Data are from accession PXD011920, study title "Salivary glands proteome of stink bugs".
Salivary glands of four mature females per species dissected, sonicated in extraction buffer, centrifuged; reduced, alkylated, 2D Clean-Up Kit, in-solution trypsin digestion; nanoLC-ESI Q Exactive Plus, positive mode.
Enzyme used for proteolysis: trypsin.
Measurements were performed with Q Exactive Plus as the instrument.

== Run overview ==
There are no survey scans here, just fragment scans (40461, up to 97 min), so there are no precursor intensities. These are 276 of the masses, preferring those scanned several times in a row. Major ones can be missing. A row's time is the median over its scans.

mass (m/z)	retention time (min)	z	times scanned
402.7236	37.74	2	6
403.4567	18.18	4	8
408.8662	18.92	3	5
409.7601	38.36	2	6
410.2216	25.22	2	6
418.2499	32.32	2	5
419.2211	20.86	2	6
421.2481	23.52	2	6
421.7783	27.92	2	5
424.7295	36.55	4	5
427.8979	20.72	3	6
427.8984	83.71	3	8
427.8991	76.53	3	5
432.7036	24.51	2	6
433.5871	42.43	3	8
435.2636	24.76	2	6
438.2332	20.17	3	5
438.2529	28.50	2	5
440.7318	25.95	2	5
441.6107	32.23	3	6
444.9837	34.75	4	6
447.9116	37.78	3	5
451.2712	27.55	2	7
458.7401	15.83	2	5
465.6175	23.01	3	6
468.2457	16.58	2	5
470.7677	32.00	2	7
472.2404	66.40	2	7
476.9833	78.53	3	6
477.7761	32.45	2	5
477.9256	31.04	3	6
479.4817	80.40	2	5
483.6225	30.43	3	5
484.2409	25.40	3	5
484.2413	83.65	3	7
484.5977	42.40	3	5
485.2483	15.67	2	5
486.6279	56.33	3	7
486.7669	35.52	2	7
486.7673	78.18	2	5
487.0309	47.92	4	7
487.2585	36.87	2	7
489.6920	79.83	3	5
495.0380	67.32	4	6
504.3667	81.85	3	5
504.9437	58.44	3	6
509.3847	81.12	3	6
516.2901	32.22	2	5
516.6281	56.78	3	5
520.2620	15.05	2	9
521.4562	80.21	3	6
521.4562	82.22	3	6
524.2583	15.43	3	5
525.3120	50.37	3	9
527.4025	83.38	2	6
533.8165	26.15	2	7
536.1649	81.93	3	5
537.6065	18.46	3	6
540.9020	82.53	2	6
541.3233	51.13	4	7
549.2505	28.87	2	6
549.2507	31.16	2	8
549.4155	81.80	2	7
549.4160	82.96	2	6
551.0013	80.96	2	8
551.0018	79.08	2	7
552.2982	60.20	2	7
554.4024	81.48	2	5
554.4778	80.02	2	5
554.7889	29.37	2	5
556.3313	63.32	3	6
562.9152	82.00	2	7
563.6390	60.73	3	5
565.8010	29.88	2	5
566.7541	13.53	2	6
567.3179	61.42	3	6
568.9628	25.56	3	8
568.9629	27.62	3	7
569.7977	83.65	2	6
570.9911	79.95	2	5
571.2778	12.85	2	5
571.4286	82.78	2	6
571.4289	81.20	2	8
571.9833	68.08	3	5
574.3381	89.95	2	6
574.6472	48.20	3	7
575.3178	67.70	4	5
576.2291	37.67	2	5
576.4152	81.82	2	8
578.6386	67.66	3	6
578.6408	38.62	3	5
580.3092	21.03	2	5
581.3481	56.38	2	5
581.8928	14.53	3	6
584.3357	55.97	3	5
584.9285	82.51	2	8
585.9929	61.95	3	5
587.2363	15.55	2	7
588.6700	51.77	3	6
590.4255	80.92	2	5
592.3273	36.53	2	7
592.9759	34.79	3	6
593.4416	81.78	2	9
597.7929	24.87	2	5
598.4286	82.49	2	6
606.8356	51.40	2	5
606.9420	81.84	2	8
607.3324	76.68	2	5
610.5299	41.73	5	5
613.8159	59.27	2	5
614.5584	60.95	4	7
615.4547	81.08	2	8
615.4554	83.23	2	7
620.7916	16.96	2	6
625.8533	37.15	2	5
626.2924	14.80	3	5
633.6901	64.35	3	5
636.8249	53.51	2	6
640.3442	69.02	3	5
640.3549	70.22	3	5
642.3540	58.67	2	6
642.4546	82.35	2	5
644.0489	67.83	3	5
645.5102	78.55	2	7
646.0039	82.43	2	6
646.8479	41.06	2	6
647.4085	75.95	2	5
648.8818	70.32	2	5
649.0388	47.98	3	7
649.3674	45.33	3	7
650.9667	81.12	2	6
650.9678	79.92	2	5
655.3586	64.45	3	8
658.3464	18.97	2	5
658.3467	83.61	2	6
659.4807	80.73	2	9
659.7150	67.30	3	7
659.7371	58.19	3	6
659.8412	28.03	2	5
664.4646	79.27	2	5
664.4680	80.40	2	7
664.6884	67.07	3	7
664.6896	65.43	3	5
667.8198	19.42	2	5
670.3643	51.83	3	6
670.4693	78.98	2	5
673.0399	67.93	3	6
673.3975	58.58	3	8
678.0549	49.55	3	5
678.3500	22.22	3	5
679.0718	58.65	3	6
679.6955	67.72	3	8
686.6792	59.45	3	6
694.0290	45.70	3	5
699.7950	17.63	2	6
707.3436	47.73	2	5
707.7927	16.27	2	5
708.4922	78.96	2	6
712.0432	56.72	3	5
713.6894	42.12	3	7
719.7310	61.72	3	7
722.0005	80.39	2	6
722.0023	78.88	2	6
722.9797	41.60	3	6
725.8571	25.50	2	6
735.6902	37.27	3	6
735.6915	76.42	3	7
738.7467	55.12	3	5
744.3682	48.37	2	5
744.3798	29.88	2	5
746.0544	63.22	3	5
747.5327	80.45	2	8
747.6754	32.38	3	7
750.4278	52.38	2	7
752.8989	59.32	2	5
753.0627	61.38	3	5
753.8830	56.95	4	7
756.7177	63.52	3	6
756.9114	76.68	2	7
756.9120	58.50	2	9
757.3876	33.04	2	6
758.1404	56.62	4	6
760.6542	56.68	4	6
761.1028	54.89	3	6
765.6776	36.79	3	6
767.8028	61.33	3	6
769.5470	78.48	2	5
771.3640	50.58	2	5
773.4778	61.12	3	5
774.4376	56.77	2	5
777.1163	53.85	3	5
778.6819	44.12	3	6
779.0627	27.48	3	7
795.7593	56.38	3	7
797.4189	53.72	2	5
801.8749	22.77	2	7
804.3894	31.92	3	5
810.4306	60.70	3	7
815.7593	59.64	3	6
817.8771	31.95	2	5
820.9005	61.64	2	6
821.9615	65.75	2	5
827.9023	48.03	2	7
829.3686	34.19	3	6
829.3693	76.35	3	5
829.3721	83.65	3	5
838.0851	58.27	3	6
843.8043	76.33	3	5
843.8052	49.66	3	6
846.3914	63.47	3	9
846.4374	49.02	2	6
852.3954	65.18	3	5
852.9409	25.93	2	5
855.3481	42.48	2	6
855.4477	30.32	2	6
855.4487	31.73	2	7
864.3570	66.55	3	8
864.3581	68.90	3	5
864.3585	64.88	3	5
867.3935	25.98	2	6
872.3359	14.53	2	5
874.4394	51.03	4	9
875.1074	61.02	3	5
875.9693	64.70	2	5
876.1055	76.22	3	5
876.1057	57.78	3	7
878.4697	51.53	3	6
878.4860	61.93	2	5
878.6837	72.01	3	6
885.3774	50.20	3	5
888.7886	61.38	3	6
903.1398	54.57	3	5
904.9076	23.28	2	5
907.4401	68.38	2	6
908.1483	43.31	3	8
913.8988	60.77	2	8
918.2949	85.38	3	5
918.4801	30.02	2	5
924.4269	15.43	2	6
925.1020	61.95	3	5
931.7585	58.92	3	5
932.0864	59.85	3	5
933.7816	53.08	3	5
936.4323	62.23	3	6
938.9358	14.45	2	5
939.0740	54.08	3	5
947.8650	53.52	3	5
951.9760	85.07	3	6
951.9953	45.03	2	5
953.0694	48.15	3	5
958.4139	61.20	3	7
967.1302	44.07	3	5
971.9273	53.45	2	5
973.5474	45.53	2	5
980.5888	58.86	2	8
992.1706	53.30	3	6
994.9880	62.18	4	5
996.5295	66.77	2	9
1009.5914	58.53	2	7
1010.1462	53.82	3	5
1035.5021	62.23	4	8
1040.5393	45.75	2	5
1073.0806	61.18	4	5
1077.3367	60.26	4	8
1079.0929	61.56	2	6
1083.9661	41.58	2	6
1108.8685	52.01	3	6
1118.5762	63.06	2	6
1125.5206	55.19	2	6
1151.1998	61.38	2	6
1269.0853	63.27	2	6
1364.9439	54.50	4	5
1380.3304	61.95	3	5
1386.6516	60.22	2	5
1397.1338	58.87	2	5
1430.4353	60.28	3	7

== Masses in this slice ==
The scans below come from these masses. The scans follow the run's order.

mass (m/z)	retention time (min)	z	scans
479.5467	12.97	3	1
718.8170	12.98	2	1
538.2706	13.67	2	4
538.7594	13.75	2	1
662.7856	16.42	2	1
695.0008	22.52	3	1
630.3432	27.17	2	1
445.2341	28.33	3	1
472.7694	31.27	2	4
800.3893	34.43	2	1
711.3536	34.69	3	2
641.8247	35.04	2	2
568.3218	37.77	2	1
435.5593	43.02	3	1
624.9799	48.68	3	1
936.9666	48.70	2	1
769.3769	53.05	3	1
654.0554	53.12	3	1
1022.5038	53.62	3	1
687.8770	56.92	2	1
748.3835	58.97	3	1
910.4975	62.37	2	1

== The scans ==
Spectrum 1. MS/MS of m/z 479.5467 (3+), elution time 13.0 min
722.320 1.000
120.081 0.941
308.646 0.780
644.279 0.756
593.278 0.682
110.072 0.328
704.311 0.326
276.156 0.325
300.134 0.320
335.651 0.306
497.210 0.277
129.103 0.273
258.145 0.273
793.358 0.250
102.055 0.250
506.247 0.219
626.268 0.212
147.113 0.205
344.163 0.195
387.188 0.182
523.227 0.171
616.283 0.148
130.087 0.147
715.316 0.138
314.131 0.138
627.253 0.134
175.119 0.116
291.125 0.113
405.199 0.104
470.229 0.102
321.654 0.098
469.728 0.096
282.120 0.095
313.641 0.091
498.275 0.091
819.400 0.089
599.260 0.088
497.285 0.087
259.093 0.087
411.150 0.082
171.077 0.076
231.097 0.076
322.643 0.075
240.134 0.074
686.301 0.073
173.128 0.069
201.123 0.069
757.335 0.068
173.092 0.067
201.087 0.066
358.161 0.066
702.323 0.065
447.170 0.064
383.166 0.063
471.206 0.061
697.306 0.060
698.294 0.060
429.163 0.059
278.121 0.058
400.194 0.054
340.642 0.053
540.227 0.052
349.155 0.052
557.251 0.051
Fragment ions: 102.06 (immonium E) | 110.07 (immonium H) | 120.08 (immonium F) | 129.10 (y1-18) | 130.09 (y1-17) | 147.11 (y1) | 173.09 (int AE-28) | 201.09 (int AE) | 231.10 (int TE) | 258.15 (y2-18) | 259.09 (int EE) | 276.16 (y2) | 282.12 (b3) | 313.64 (b6-18^2) | 314.13 (b6-17^2) | 322.64 (b6^2) | 349.16 (b7-18^2) | 358.16 (b7^2) | 383.17 (b4) | 387.19 (y3-18) | 405.20 (y3) | 447.17 (int ESTE) | 497.21 (b5) | 506.25 (y4) | 593.28 (y5) | 616.28 (a6) | 626.27 (b6-18) | 627.25 (b6-17) | 644.28 (b6) | 697.31 (b7-18) | 698.29 (b7-17) | 704.31 (y6-18) | 715.32 (b7) | 722.32 (y6) | 793.36 (y7)
Peptide: SGHTNFAESTEEK (confidence 0.99)

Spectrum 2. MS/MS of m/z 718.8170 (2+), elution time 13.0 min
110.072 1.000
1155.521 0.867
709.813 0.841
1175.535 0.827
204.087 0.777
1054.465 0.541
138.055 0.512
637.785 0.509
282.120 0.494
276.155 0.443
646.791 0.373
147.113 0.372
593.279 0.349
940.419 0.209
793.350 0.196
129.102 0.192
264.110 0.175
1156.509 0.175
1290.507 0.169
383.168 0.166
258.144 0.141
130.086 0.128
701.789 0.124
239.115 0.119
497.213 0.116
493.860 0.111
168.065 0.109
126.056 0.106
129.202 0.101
The same neutral mass as scan 1, at another charge and at about the same time. The peaks in common include scan 1's b3, b4, b5, y1, y2, y5 and y7.
Fragment ions: 110.07 (immonium H) | 129.10 (y1-18) | 130.09 (y1-17) | 147.11 (y1) | 239.12 (int HT) | 258.14 (y2-18) | 264.11 (b3-18) | 276.16 (y2) | 282.12 (b3) | 383.17 (b4) | 497.21 (b5) | 593.28 (y5) | 637.79 (y11-18^2) | 646.79 (y11^2) | 709.81 (prec-18^2) | 793.35 (y7) | 940.42 (y8) | 1054.47 (y9) | 1155.52 (y10) | 1290.51 (b12)
Peptide: SGHTNFAESTEEK (confidence 0.99)

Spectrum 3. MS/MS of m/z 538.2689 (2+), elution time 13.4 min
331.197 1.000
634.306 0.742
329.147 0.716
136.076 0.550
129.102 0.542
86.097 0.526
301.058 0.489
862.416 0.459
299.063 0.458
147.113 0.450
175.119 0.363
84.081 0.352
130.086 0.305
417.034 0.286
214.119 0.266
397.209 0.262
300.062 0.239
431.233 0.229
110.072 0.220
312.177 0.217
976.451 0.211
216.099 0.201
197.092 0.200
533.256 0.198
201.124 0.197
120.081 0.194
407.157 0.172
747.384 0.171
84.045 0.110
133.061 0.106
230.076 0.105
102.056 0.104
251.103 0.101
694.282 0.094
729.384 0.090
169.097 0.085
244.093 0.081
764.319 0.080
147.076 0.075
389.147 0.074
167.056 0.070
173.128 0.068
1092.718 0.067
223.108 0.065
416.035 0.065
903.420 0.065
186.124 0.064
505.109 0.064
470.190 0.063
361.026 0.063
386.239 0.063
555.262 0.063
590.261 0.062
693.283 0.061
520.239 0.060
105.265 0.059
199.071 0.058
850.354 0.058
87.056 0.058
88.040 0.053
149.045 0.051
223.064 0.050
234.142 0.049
Fragment ions: 84.08 (immonium K-17) | 86.10 (immonium L/I) | 87.06 (immonium N) | 88.04 (immonium D) | 129.10 (y1-18) | 130.09 (y1-17) | 147.11 (y1) | 186.12 (a2) | 197.09 (b2-17) | 214.12 (b2) | 230.08 (int ND) | 234.14 (y2) | 329.15 (b3) | 331.20 (y3) | 533.26 (y5) | 634.31 (y6) | 729.38 (y7-18) | 747.38 (y7) | 862.42 (y8) | 976.45 (y9)
Peptide: VNDITSDPSK (confidence 0.99)

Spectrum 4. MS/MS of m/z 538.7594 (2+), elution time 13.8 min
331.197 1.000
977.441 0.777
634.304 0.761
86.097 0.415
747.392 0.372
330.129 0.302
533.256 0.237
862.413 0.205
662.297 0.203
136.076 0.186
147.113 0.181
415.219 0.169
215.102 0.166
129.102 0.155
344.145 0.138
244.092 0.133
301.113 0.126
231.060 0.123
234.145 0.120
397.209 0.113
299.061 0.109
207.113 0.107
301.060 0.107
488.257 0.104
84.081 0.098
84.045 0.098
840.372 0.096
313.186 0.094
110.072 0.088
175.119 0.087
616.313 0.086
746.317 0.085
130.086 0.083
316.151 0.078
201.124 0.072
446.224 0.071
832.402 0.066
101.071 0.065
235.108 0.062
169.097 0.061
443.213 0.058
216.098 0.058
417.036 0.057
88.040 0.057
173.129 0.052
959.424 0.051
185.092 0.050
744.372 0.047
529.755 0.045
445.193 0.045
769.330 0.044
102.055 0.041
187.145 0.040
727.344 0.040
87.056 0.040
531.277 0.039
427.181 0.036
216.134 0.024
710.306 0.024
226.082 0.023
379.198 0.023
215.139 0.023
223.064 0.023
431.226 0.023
Against scan 3, the neutral mass is about 0.98 Da heavier. Shared peaks include that scan's y1, y2, y3, y5, y6, y7 and y8. Shifted by that mass: scan 3's b2 to 215.10, b3 to 330.13, y9 to 977.44.
Fragment ions: 84.08 (immonium K-17) | 86.10 (immonium L/I) | 88.04 (immonium D) | 129.10 (y1-18) | 130.09 (y1-17) | 147.11 (y1) | 185.09 (int PS) | 187.15 (int IT-28) | 215.10 (b2) | 215.14 (int IT) | 216.13 (y2-18) | 231.06 (int N(deam)D) | 234.15 (y2) | 313.19 (y3-18) | 330.13 (b3) | 331.20 (y3) | 344.15 (int N(deam)DI) | 415.22 (a4) | 443.21 (b4) | 445.19 (int N(deam)DIT) | 446.22 (y4) | 529.76 (prec-18^2) | 533.26 (y5) | 634.30 (y6) | 746.32 (b7) | 747.39 (y7) | 862.41 (y8) | 959.42 (y9-18) | 977.44 (y9)
Peptide: VN(deam)DITSDPSK (confidence 0.99)

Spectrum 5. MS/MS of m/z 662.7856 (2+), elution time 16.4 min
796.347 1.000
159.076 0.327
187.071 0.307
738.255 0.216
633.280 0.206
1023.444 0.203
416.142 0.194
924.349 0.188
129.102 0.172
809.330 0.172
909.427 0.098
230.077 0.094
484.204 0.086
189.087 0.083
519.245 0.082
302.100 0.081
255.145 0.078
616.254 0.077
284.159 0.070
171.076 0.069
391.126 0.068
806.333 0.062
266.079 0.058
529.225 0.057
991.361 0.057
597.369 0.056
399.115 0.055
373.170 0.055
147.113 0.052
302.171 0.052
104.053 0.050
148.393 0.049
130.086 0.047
Fragment ions: 129.10 (y1-18) | 130.09 (y1-17) | 147.11 (y1) | 159.08 (a2) | 187.07 (b2) | 230.08 (int DN) | 302.10 (b3) | 373.17 (y3-17) | 399.12 (b4-17) | 416.14 (b4) | 519.25 (y4) | 529.23 (b5) | 616.25 (y5-17) | 633.28 (y5) | 796.35 (y6) | 806.33 (b7) | 909.43 (y7)
Peptide: DADNIYNEQDK (confidence 0.99)

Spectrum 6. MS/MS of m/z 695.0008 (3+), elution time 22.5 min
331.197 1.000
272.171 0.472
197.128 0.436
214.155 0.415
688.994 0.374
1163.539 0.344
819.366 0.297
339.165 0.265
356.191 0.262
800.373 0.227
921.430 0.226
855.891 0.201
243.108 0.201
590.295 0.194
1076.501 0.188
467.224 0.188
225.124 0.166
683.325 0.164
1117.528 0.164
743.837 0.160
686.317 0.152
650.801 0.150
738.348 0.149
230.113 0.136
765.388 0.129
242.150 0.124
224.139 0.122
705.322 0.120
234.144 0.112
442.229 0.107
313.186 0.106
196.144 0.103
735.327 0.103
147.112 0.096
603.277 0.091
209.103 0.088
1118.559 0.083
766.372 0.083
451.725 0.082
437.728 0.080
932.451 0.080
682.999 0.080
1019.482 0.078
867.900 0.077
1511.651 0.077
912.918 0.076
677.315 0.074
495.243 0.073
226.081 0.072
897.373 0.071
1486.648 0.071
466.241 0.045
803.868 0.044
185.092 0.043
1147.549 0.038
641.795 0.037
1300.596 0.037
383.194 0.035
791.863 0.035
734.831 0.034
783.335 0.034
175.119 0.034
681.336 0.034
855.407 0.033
Fragment ions: none
Peptide: unknown

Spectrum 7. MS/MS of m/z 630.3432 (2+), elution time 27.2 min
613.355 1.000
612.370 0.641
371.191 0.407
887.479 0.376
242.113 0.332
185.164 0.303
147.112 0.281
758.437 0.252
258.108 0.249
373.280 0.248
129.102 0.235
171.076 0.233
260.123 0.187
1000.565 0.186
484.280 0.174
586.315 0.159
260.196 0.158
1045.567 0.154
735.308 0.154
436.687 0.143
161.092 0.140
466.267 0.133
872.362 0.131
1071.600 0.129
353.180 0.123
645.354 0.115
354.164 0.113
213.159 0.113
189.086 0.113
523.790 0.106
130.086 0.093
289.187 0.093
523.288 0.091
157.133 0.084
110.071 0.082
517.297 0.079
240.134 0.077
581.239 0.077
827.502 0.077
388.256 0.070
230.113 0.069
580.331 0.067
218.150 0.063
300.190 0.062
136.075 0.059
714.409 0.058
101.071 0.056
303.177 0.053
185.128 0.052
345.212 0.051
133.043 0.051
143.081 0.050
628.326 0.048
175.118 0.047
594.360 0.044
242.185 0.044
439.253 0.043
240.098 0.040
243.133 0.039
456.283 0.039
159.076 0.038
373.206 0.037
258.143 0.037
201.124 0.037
Fragment ions: 101.07 (immonium Q) | 129.10 (y1-18) | 130.09 (y1-17) | 147.11 (y1) | 161.09 (a2) | 171.08 (b2-18) | 189.09 (b2) | 201.12 (y2-17) | 218.15 (y2) | 242.11 (b3-18) | 260.12 (b3) | 289.19 (y3) | 345.21 (a4) | 353.18 (int ELQ-18) | 371.19 (int ELQ) | 373.21 (b4) | 388.26 (y4) | 517.30 (y5) | 628.33 (y6-17) | 645.35 (y6) | 758.44 (y7) | 887.48 (y8) | 1000.57 (y9) | 1071.60 (y10)
Peptide: TSALELQEVAAK (confidence 0.99)

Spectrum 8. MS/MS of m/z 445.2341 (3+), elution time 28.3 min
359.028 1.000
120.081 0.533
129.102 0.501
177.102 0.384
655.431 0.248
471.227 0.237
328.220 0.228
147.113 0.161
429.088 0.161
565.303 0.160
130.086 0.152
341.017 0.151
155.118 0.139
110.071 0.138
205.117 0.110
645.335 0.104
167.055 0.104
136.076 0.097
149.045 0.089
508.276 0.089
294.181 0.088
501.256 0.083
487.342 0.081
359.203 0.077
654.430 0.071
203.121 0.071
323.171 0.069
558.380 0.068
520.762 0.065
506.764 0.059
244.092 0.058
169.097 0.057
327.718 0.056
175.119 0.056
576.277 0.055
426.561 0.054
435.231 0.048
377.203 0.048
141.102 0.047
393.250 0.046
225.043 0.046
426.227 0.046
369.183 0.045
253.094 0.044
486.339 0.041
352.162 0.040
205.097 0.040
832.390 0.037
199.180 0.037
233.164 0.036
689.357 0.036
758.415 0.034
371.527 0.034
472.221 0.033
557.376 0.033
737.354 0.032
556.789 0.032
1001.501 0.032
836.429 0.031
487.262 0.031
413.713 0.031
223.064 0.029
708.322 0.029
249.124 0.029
Fragment ions: 110.07 (immonium H) | 120.08 (immonium F) | 129.10 (y1-18) | 130.09 (y1-17) | 147.11 (y1) | 177.10 (a2) | 205.10 (b2) | 294.18 (y2) | 323.17 (y5^2) | 352.16 (int HDV) | 377.20 (y9^3) | 393.25 (y3) | 413.71 (b7^2) | 426.23 (y10^3) | 426.56 (y10^3 M+1) | 435.23 (y7-17^2) | 471.23 (b8^2) | 501.26 (y8^2) | 508.28 (y4) | 520.76 (b9^2) | 556.79 (y9-17^2) | 565.30 (y9^2) | 576.28 (b5) | 645.34 (y5) | 689.36 (b6) | 758.42 (y6) | 1001.50 (y8)
Peptide: GFKDQIHDVFK (confidence 0.99)

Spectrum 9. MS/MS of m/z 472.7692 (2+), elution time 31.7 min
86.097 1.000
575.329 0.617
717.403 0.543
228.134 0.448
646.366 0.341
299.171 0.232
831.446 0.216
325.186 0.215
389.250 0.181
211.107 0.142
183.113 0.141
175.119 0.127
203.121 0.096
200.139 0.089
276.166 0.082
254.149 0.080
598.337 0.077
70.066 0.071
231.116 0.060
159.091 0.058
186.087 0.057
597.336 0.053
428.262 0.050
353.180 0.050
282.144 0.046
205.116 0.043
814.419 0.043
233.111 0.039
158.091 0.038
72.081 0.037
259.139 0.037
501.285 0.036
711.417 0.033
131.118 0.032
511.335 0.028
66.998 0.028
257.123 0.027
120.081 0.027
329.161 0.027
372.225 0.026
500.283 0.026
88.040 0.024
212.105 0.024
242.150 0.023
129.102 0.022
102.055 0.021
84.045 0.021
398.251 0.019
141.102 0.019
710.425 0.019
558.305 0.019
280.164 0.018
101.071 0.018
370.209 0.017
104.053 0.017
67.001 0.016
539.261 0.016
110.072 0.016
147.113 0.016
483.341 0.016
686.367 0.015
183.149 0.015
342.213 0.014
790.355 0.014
Fragment ions: 86.10 (immonium L/I) | 158.09 (y1-17) | 159.09 (immonium W) | 175.12 (y1) | 186.09 (int NA) | 200.14 (a2) | 211.11 (b2-17) | 228.13 (b2) | 257.12 (int NAA) | 259.14 (y2-17) | 276.17 (y2) | 282.14 (b3-17) | 299.17 (b3) | 329.16 (int AAW) | 342.21 (a4) | 353.18 (b4-17) | 370.21 (b4) | 372.23 (y3-17) | 389.25 (y3) | 539.26 (b5-17) | 558.31 (y4-17) | 575.33 (y4) | 646.37 (y5) | 717.40 (y6) | 814.42 (y7-17) | 831.45 (y7)
Peptide: LNAAWLTR (confidence 0.99)

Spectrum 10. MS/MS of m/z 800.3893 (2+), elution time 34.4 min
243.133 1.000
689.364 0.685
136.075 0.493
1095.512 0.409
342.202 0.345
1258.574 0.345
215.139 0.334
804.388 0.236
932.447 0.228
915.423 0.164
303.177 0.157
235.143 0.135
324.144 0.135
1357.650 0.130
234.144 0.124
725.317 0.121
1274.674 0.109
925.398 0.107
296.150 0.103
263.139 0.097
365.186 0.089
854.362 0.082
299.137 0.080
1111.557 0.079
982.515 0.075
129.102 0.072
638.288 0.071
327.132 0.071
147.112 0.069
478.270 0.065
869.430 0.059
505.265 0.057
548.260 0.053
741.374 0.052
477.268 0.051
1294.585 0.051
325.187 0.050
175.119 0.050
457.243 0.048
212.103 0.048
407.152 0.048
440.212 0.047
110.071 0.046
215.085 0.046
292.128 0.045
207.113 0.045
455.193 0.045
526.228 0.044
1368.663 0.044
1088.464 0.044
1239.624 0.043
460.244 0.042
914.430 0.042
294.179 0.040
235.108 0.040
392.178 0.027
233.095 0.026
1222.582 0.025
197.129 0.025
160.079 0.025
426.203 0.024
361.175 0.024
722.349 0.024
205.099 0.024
Fragment ions: 129.10 (y1-18) | 136.08 (immonium Y) | 147.11 (y1) | 212.10 (int PN) | 215.14 (a2) | 234.14 (y2) | 235.14 (int VY-28) | 243.13 (b2) | 263.14 (int VY) | 292.13 (int YQ) | 299.14 (int YY-28) | 325.19 (int PNL) | 327.13 (int YY) | 342.20 (b3) | 365.19 (y3) | 392.18 (int EVY) | 407.15 (int YQD) | 426.20 (int VYY) | 440.21 (int DPNL) | 455.19 (int YYQ) | 477.27 (a4) | 478.27 (y4) | 505.27 (b4) | 548.26 (y9^2) | 689.36 (y6) | 804.39 (y7) | 914.43 (y8-18) | 915.42 (y8-17) | 932.45 (y8) | 1095.51 (y9) | 1258.57 (y10) | 1357.65 (y11)
Peptide: LEVYYQDPNLMSK (confidence 0.99)
Likely interfering peptide: MTEQELQFHYFK [z=2] - 233.10 (b2) | 294.18 (y2) | 457.24 (y3) | 741.37 (y5) | 869.43 (y6) | 982.52 (y7) | 1111.56 (y8) | 1368.66 (y10)

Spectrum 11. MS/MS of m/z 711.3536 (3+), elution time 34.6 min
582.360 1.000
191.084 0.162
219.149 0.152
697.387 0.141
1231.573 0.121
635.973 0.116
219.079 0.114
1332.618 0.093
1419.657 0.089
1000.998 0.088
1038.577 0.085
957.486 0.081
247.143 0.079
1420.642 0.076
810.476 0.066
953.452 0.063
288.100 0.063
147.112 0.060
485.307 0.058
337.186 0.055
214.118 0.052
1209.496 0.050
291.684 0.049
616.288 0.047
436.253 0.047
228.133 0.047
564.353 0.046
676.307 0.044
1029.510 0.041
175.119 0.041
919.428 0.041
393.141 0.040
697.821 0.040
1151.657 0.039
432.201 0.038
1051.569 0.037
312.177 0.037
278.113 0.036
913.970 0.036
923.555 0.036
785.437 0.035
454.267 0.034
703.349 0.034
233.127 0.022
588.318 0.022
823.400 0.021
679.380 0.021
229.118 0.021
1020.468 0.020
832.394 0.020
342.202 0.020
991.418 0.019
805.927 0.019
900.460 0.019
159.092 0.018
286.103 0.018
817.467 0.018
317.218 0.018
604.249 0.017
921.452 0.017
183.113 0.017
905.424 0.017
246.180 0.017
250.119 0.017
Fragment ions: 147.11 (y1) | 191.08 (a2) | 219.08 (b2) | 229.12 (int ID) | 246.18 (y2) | 278.11 (a3) | 288.10 (b3-18) | 291.68 (y6^2) | 317.22 (y3) | 337.19 (int PPAA) | 342.20 (int IDL) | 393.14 (b4) | 436.25 (int PPAAV) | 485.31 (y5) | 582.36 (y6) | 679.38 (y7-18) | 697.39 (y7) | 805.93 (y15^2) | 810.48 (y8) | 913.97 (y17^2) | 923.56 (y9) | 957.49 (y18^2) | 1001.00 (y19^2) | 1038.58 (y10) | 1151.66 (y11) | 1209.50 (b11)
Peptide: MSSSEEDSKIDLLDPPAAVK (confidence 0.99)

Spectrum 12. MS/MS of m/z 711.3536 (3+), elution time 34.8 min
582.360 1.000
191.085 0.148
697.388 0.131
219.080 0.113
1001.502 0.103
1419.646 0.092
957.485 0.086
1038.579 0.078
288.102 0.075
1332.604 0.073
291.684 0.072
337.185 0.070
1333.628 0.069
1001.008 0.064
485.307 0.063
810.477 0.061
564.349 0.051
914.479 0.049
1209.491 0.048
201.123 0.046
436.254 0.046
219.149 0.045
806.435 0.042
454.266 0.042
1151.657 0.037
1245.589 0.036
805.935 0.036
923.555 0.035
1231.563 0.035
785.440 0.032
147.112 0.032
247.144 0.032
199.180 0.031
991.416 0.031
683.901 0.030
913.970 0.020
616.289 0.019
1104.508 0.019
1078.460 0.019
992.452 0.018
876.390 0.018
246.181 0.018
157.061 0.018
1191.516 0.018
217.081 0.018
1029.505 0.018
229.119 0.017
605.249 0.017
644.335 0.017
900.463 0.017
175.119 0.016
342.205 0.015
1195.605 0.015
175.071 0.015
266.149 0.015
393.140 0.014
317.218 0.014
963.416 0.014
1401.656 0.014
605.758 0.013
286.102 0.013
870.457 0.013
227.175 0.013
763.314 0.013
The same precursor as scan 11 and at about the same time. Recurring here: that scan's y8, y9, y10, y11, y15^2, y17^2, y18^2 and y19^2.
Fragment ions: 147.11 (y1) | 157.06 (int SS-18) | 175.07 (int SS) | 191.09 (a2) | 199.18 (int LL-28) | 201.12 (int ID-28) | 217.08 (int SE) | 219.08 (b2) | 227.18 (int LL) | 229.12 (int ID) | 246.18 (y2) | 266.15 (int PPA) | 288.10 (b3-18) | 291.68 (y6^2) | 317.22 (y3) | 337.19 (int PPAA) | 342.21 (int IDL) | 393.14 (b4) | 436.25 (int PPAAV) | 485.31 (y5) | 582.36 (y6) | 605.25 (b11^2) | 683.90 (y13^2) | 697.39 (y7) | 805.94 (y15^2) | 806.44 (y15^2 M+1) | 810.48 (y8) | 870.46 (y16^2) | 913.97 (y17^2) | 923.56 (y9) | 957.49 (y18^2) | 1001.01 (y19^2) | 1001.50 (y19^2 M+1) | 1038.58 (y10) | 1151.66 (y11) | 1209.49 (b11)
Peptide: MSSSEEDSKIDLLDPPAAVK (confidence 0.99)

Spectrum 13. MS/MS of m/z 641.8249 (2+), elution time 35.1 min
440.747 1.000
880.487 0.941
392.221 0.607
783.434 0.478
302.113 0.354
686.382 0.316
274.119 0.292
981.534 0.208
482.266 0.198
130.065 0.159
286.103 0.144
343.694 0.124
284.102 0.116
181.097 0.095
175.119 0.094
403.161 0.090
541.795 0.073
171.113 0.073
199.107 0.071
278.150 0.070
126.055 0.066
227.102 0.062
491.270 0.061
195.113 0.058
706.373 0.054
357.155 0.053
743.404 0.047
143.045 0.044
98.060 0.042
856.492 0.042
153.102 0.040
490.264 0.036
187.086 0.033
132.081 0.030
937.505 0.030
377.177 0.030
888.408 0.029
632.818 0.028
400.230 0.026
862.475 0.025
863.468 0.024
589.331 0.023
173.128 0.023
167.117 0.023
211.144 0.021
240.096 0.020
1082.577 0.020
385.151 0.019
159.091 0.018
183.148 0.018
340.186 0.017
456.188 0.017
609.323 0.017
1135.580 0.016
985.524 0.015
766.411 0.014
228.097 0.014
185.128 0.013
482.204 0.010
Fragment ions: 159.09 (immonium W) | 167.12 (int PP-28) | 171.11 (int TP-28) | 175.12 (y1) | 181.10 (int TP-18) | 195.11 (int PP) | 199.11 (int TP) | 274.12 (a2) | 284.10 (b2-18) | 302.11 (b2) | 343.69 (y6^2) | 377.18 (y3) | 385.15 (b3-18) | 392.22 (y7^2) | 403.16 (b3) | 440.75 (y8^2) | 482.20 (b4-18) | 482.27 (y9-18^2) | 490.26 (y4) | 491.27 (y9^2) | 589.33 (y5) | 609.32 (int PPVISD) | 632.82 (prec-18^2) | 686.38 (y6) | 766.41 (y7-17) | 783.43 (y7) | 862.48 (y8-18) | 863.47 (y8-17) | 880.49 (y8) | 981.53 (y9)
Peptide: DWTPPPVISDR (confidence 0.99)

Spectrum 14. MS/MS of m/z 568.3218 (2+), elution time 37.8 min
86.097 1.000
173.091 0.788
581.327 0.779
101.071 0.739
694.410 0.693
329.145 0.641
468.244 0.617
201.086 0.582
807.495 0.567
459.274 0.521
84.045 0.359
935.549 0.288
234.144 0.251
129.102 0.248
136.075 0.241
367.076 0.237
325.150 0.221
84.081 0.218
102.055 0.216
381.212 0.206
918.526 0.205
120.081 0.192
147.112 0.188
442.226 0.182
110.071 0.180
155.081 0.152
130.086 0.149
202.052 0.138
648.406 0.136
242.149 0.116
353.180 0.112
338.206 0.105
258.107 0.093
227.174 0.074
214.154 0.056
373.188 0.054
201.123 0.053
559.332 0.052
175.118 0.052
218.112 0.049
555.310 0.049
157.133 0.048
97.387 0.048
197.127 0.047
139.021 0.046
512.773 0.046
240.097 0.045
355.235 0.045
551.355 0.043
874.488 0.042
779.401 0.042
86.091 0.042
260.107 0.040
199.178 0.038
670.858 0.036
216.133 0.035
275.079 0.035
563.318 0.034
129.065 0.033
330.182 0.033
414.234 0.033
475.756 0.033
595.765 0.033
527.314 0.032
Fragment ions: 84.05 (immonium E-18) | 84.08 (immonium K-17) | 86.10 (immonium L/I) | 101.07 (immonium Q) | 102.06 (immonium E) | 120.08 (immonium F) | 129.10 (y1-18) | 130.09 (y1-17) | 147.11 (y1) | 173.09 (a2) | 199.18 (int LI-28) | 201.09 (b2) | 201.12 (int LS) | 214.15 (int QL-28) | 216.13 (y2-18) | 227.17 (int LI) | 234.14 (y2) | 240.10 (int EQ-18) | 242.15 (int QL) | 258.11 (int EQ) | 329.15 (b3) | 355.24 (int QLI) | 381.21 (y3) | 414.23 (a4) | 442.23 (b4) | 459.27 (y8-18^2) | 468.24 (y4) | 527.31 (a5) | 555.31 (b5) | 563.32 (y5-18) | 581.33 (y5) | 694.41 (y6) | 807.50 (y7) | 918.53 (y8-17) | 935.55 (y8)
Peptide: AEQLILSFSK (confidence 0.99)

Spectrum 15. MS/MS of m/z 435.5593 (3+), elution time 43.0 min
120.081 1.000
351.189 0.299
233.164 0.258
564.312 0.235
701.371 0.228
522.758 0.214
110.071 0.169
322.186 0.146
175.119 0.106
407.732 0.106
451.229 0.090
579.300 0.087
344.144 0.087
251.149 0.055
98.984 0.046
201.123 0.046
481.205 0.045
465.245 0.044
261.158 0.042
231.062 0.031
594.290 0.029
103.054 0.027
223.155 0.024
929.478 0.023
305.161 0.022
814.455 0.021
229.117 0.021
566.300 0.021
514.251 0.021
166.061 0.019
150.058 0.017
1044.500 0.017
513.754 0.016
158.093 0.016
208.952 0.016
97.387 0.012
Fragment ions: 110.07 (immonium H) | 120.08 (immonium F) | 158.09 (y1-17) | 175.12 (y1) | 201.12 (int LD-28) | 223.16 (int IH-28) | 229.12 (int LD) | 231.06 (int DD) | 233.16 (a2) | 251.15 (int IH) | 261.16 (b2) | 305.16 (y2-17) | 322.19 (y2) | 344.14 (int LDD) | 351.19 (y5^2) | 407.73 (y6^2) | 451.23 (y3) | 465.25 (y7^2) | 481.21 (int DDIH) | 513.75 (y8-18^2) | 514.25 (y8-18^2 M+1) | 522.76 (y8^2) | 564.31 (y4) | 579.30 (y9^2) | 701.37 (y5) | 814.46 (y6) | 929.48 (y7) | 1044.50 (y8)
Peptide: FLDDIHLEFR (confidence 0.99)

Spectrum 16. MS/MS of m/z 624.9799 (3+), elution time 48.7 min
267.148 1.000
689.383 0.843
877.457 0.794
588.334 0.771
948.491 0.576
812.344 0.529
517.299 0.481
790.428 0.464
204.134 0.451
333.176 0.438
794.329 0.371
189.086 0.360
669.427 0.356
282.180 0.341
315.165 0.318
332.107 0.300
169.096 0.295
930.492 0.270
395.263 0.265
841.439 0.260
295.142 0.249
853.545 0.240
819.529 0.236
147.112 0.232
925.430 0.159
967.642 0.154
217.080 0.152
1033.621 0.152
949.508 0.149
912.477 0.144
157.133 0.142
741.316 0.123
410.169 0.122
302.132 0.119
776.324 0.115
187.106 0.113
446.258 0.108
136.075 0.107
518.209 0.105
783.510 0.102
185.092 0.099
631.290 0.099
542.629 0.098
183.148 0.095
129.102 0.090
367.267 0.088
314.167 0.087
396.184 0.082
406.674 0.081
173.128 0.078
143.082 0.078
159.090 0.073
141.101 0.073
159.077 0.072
Fragment ions: 129.10 (y1-18) | 143.08 (int AA) | 147.11 (y1) | 159.08 (int AS) | 187.11 (y2-17) | 189.09 (int ST) | 204.13 (y2) | 217.08 (int DT) | 267.15 (a2) | 295.14 (b2) | 302.13 (int TEA) | 314.17 (int EAL) | 315.17 (y3-18) | 333.18 (y3) | 410.17 (b3) | 446.26 (y4) | 517.30 (y5) | 588.33 (y6) | 689.38 (y7) | 741.32 (b6) | 790.43 (y8) | 794.33 (b7-18) | 812.34 (b7) | 877.46 (y9) | 925.43 (b8) | 930.49 (y10-18) | 948.49 (y10)
Peptide: FFDTTEALASTTAAIEGK (confidence 0.99)

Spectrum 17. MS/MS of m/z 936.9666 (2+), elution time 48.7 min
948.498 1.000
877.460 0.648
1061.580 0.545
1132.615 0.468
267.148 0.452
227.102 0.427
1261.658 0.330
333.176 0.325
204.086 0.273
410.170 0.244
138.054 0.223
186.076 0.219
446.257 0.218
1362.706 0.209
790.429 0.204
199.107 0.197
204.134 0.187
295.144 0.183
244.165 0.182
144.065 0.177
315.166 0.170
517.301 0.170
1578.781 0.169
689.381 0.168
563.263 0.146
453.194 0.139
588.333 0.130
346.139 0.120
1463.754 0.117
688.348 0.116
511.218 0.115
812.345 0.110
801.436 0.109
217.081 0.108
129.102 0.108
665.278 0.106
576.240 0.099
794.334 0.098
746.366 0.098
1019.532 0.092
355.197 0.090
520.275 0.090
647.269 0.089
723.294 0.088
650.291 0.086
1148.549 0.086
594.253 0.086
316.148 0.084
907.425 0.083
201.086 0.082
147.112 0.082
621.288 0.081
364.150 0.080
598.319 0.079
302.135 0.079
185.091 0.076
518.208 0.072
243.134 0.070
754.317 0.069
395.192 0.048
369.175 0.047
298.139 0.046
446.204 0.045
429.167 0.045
Same neutral mass as scan 16, in a different charge state and at about the same time. The peaks in common include that scan's y3, y4, y5, y6, y7, y8, y9 and y10.
Fragment ions: 129.10 (y1-18) | 147.11 (y1) | 201.09 (int EA) | 204.13 (y2) | 217.08 (int DT) | 243.13 (int IE) | 267.15 (a2) | 295.14 (b2) | 302.14 (int TEA) | 315.17 (y3-18) | 316.15 (y3-17) | 333.18 (y3) | 346.14 (int FDT-18) | 364.15 (int FDT) | 410.17 (b3) | 446.26 (y4) | 511.22 (b4) | 517.30 (y5) | 588.33 (y6) | 594.25 (b5-18) | 689.38 (y7) | 723.29 (b6-18) | 790.43 (y8) | 794.33 (b7-18) | 812.35 (b7) | 877.46 (y9) | 907.43 (b8-18) | 948.50 (y10) | 1061.58 (y11) | 1132.62 (y12) | 1261.66 (y13) | 1362.71 (y14) | 1463.75 (y15) | 1578.78 (y16)
Peptide: FFDTTEALASTTAAIEGK (confidence 0.99)

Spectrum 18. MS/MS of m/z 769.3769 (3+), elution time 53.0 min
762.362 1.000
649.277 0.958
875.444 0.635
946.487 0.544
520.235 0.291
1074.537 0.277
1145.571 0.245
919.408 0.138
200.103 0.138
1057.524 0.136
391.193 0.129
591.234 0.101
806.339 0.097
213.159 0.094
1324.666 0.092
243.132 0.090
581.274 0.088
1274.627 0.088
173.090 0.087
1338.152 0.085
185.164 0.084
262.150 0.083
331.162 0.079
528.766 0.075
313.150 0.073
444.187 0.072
Fragment ions: 173.09 (int AT) | 200.10 (int AQ) | 243.13 (int LE) | 262.15 (y2) | 313.15 (b4-18) | 331.16 (b4) | 391.19 (y3) | 444.19 (b5-18) | 520.24 (y4) | 528.77 (y9-18^2) | 591.23 (b6) | 649.28 (y5) | 762.36 (y6) | 806.34 (b8) | 875.44 (y7) | 919.41 (b9) | 946.49 (y8) | 1057.52 (y9-17) | 1074.54 (y9) | 1145.57 (y10) | 1274.63 (y11)
Peptide: ASATMESQLLEAQALLEEESR (confidence 0.99)

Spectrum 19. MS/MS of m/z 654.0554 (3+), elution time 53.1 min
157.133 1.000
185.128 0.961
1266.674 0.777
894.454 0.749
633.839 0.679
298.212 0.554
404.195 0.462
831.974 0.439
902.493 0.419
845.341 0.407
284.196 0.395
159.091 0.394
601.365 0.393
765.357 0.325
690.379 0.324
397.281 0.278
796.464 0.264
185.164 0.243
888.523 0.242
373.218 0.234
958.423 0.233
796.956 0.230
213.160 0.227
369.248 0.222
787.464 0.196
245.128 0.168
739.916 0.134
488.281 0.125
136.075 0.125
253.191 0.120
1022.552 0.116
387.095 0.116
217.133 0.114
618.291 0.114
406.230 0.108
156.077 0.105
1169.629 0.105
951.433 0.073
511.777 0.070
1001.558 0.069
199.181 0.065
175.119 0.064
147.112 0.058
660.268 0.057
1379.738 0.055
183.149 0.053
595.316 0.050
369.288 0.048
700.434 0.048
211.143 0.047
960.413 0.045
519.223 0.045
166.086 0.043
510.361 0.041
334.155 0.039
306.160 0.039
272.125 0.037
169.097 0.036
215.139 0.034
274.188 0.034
Fragment ions: 136.08 (immonium Y) | 147.11 (y1) | 157.13 (a2) | 183.15 (int LP-28) | 185.13 (b2) | 185.16 (int IV-28) | 211.14 (int LP) | 213.16 (int IV) | 217.13 (int PF-28) | 245.13 (int PF) | 284.20 (int AIV) | 298.21 (b3) | 369.25 (b4) | 397.28 (int IAIV) | 406.23 (y4) | 511.78 (y9^2) | 633.84 (y11^2) | 690.38 (y12^2) | 739.92 (y13^2) | 796.46 (y14^2) | 831.97 (y15^2) | 888.52 (y16^2) | 894.45 (y8) | 1022.55 (y9) | 1169.63 (y10) | 1266.67 (y11) | 1379.74 (y12)
Peptide: AIIAIVLPFKPYVETGTK (confidence 0.99)
Likely interfering peptide: GHYTEGAELVDSVLDVVR [z=3] - 175.12 (y1) | 274.19 (y2) | 488.28 (y4) | 601.37 (y5) | 700.43 (y6) | 787.46 (y7) | 845.34 (b8) | 902.49 (y8) | 958.42 (b9) | 1001.56 (y9)

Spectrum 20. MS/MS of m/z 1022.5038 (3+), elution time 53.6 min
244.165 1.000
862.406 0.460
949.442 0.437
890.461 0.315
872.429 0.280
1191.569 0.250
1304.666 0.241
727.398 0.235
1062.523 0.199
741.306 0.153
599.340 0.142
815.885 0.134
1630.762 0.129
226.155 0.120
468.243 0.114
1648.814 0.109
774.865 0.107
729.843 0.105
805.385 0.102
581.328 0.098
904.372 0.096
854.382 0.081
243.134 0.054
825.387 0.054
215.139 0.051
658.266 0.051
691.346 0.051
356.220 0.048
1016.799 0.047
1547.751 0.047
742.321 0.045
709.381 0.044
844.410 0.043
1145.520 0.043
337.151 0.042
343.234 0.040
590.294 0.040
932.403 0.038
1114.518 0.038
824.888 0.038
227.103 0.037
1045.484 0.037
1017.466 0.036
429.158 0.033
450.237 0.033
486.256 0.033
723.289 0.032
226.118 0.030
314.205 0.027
Fragment ions: 215.14 (int TI) | 226.16 (y2-18) | 243.13 (int LE) | 244.17 (y2) | 314.21 (int SLL) | 343.23 (y3) | 356.22 (int ILE) | 429.16 (int PTDD) | 468.24 (b5-18) | 486.26 (b5) | 581.33 (b6-18) | 590.29 (y5) | 599.34 (b6) | 691.35 (y6) | 709.38 (y13^2) | 727.40 (b7) | 805.39 (y7) | 862.41 (y8) | 890.46 (b8) | 932.40 (y9-17) | 949.44 (y9) | 1062.52 (y10) | 1191.57 (y11) | 1304.67 (y12) | 1630.76 (b16-18)
Peptide: EGVSLLQYPTDDSAATILELSGNTC(cam)SVPK (confidence 0.99)

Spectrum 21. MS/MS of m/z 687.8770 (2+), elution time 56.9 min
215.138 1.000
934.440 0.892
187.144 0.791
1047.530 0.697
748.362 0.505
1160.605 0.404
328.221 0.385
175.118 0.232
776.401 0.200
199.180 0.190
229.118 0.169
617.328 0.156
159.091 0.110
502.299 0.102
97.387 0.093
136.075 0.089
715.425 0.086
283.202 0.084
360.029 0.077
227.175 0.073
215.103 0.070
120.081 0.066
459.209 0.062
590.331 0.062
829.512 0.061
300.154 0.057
Fragment ions: 159.09 (immonium W) | 175.12 (y1) | 187.14 (a2) | 199.18 (int LI-28) | 215.10 (int DV) | 215.14 (b2) | 227.18 (int LI) | 328.22 (b3) | 459.21 (y7-17^2) | 502.30 (y4) | 617.33 (y5) | 748.36 (y6) | 934.44 (y7) | 1047.53 (y8) | 1160.61 (y9)
Peptide: TLILWMDDVIR (confidence 0.99)

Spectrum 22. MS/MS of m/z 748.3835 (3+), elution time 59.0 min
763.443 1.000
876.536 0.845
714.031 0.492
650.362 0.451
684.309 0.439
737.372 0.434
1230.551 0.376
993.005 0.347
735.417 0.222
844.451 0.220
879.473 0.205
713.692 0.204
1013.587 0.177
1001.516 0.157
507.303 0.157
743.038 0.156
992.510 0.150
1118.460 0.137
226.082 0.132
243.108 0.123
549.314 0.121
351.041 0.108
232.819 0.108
Fragment ions: 226.08 (b2-17) | 243.11 (b2) | 507.30 (y8^2) | 549.31 (y4) | 650.36 (y5) | 684.31 (b11^2) | 763.44 (y6) | 876.54 (y7) | 879.47 (y14^2) | 992.51 (y16-17^2) | 993.01 (y16-17^2 M+1) | 1013.59 (y8) | 1230.55 (b10)
Peptide: NQQDAHEFFLHLLTFVQR (confidence 0.90)

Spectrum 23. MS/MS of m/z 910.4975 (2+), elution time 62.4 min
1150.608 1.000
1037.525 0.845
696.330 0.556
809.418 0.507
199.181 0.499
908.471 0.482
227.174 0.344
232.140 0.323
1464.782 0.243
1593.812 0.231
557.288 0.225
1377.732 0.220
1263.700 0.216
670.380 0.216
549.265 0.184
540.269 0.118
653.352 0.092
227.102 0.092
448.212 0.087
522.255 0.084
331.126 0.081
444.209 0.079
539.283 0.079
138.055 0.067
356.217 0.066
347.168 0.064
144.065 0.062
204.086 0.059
Fragment ions: 199.18 (a2) | 227.17 (b2) | 232.14 (y2) | 331.13 (int ESN) | 347.17 (y3) | 356.22 (b3) | 444.21 (int IESN) | 448.21 (y4) | 539.28 (b5-18) | 540.27 (b5-17) | 549.27 (y5) | 557.29 (b5) | 653.35 (b6-17) | 670.38 (b6) | 696.33 (y6) | 809.42 (y7) | 908.47 (y8) | 1037.53 (y9) | 1150.61 (y10) | 1263.70 (y11) | 1377.73 (y12) | 1464.78 (y13) | 1593.81 (y14)
Peptide: LIESNLLEVIFTTDGR (confidence 0.99)

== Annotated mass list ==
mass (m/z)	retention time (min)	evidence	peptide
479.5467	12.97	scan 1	SGHTNFAESTEEK
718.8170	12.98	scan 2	SGHTNFAESTEEK
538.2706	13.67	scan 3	VNDITSDPSK
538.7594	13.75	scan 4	VN(deam)DITSDPSK
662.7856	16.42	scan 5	DADNIYNEQDK
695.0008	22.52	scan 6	unknown
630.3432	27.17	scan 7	TSALELQEVAAK
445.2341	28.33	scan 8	GFKDQIHDVFK
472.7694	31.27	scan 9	LNAAWLTR
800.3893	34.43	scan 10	LEVYYQDPNLMSK
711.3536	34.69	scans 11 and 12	MSSSEEDSKIDLLDPPAAVK
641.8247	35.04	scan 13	DWTPPPVISDR
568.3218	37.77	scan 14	AEQLILSFSK
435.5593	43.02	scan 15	FLDDIHLEFR
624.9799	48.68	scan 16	FFDTTEALASTTAAIEGK
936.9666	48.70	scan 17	FFDTTEALASTTAAIEGK
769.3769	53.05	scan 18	ASATMESQLLEAQALLEEESR
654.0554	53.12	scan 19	AIIAIVLPFKPYVETGTK
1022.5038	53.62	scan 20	EGVSLLQYPTDDSAATILELSGNTC(cam)SVPK
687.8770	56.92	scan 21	TLILWMDDVIR
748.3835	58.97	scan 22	NQQDAHEFFLHLLTFVQR
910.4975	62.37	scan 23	LIESNLLEVIFTTDGR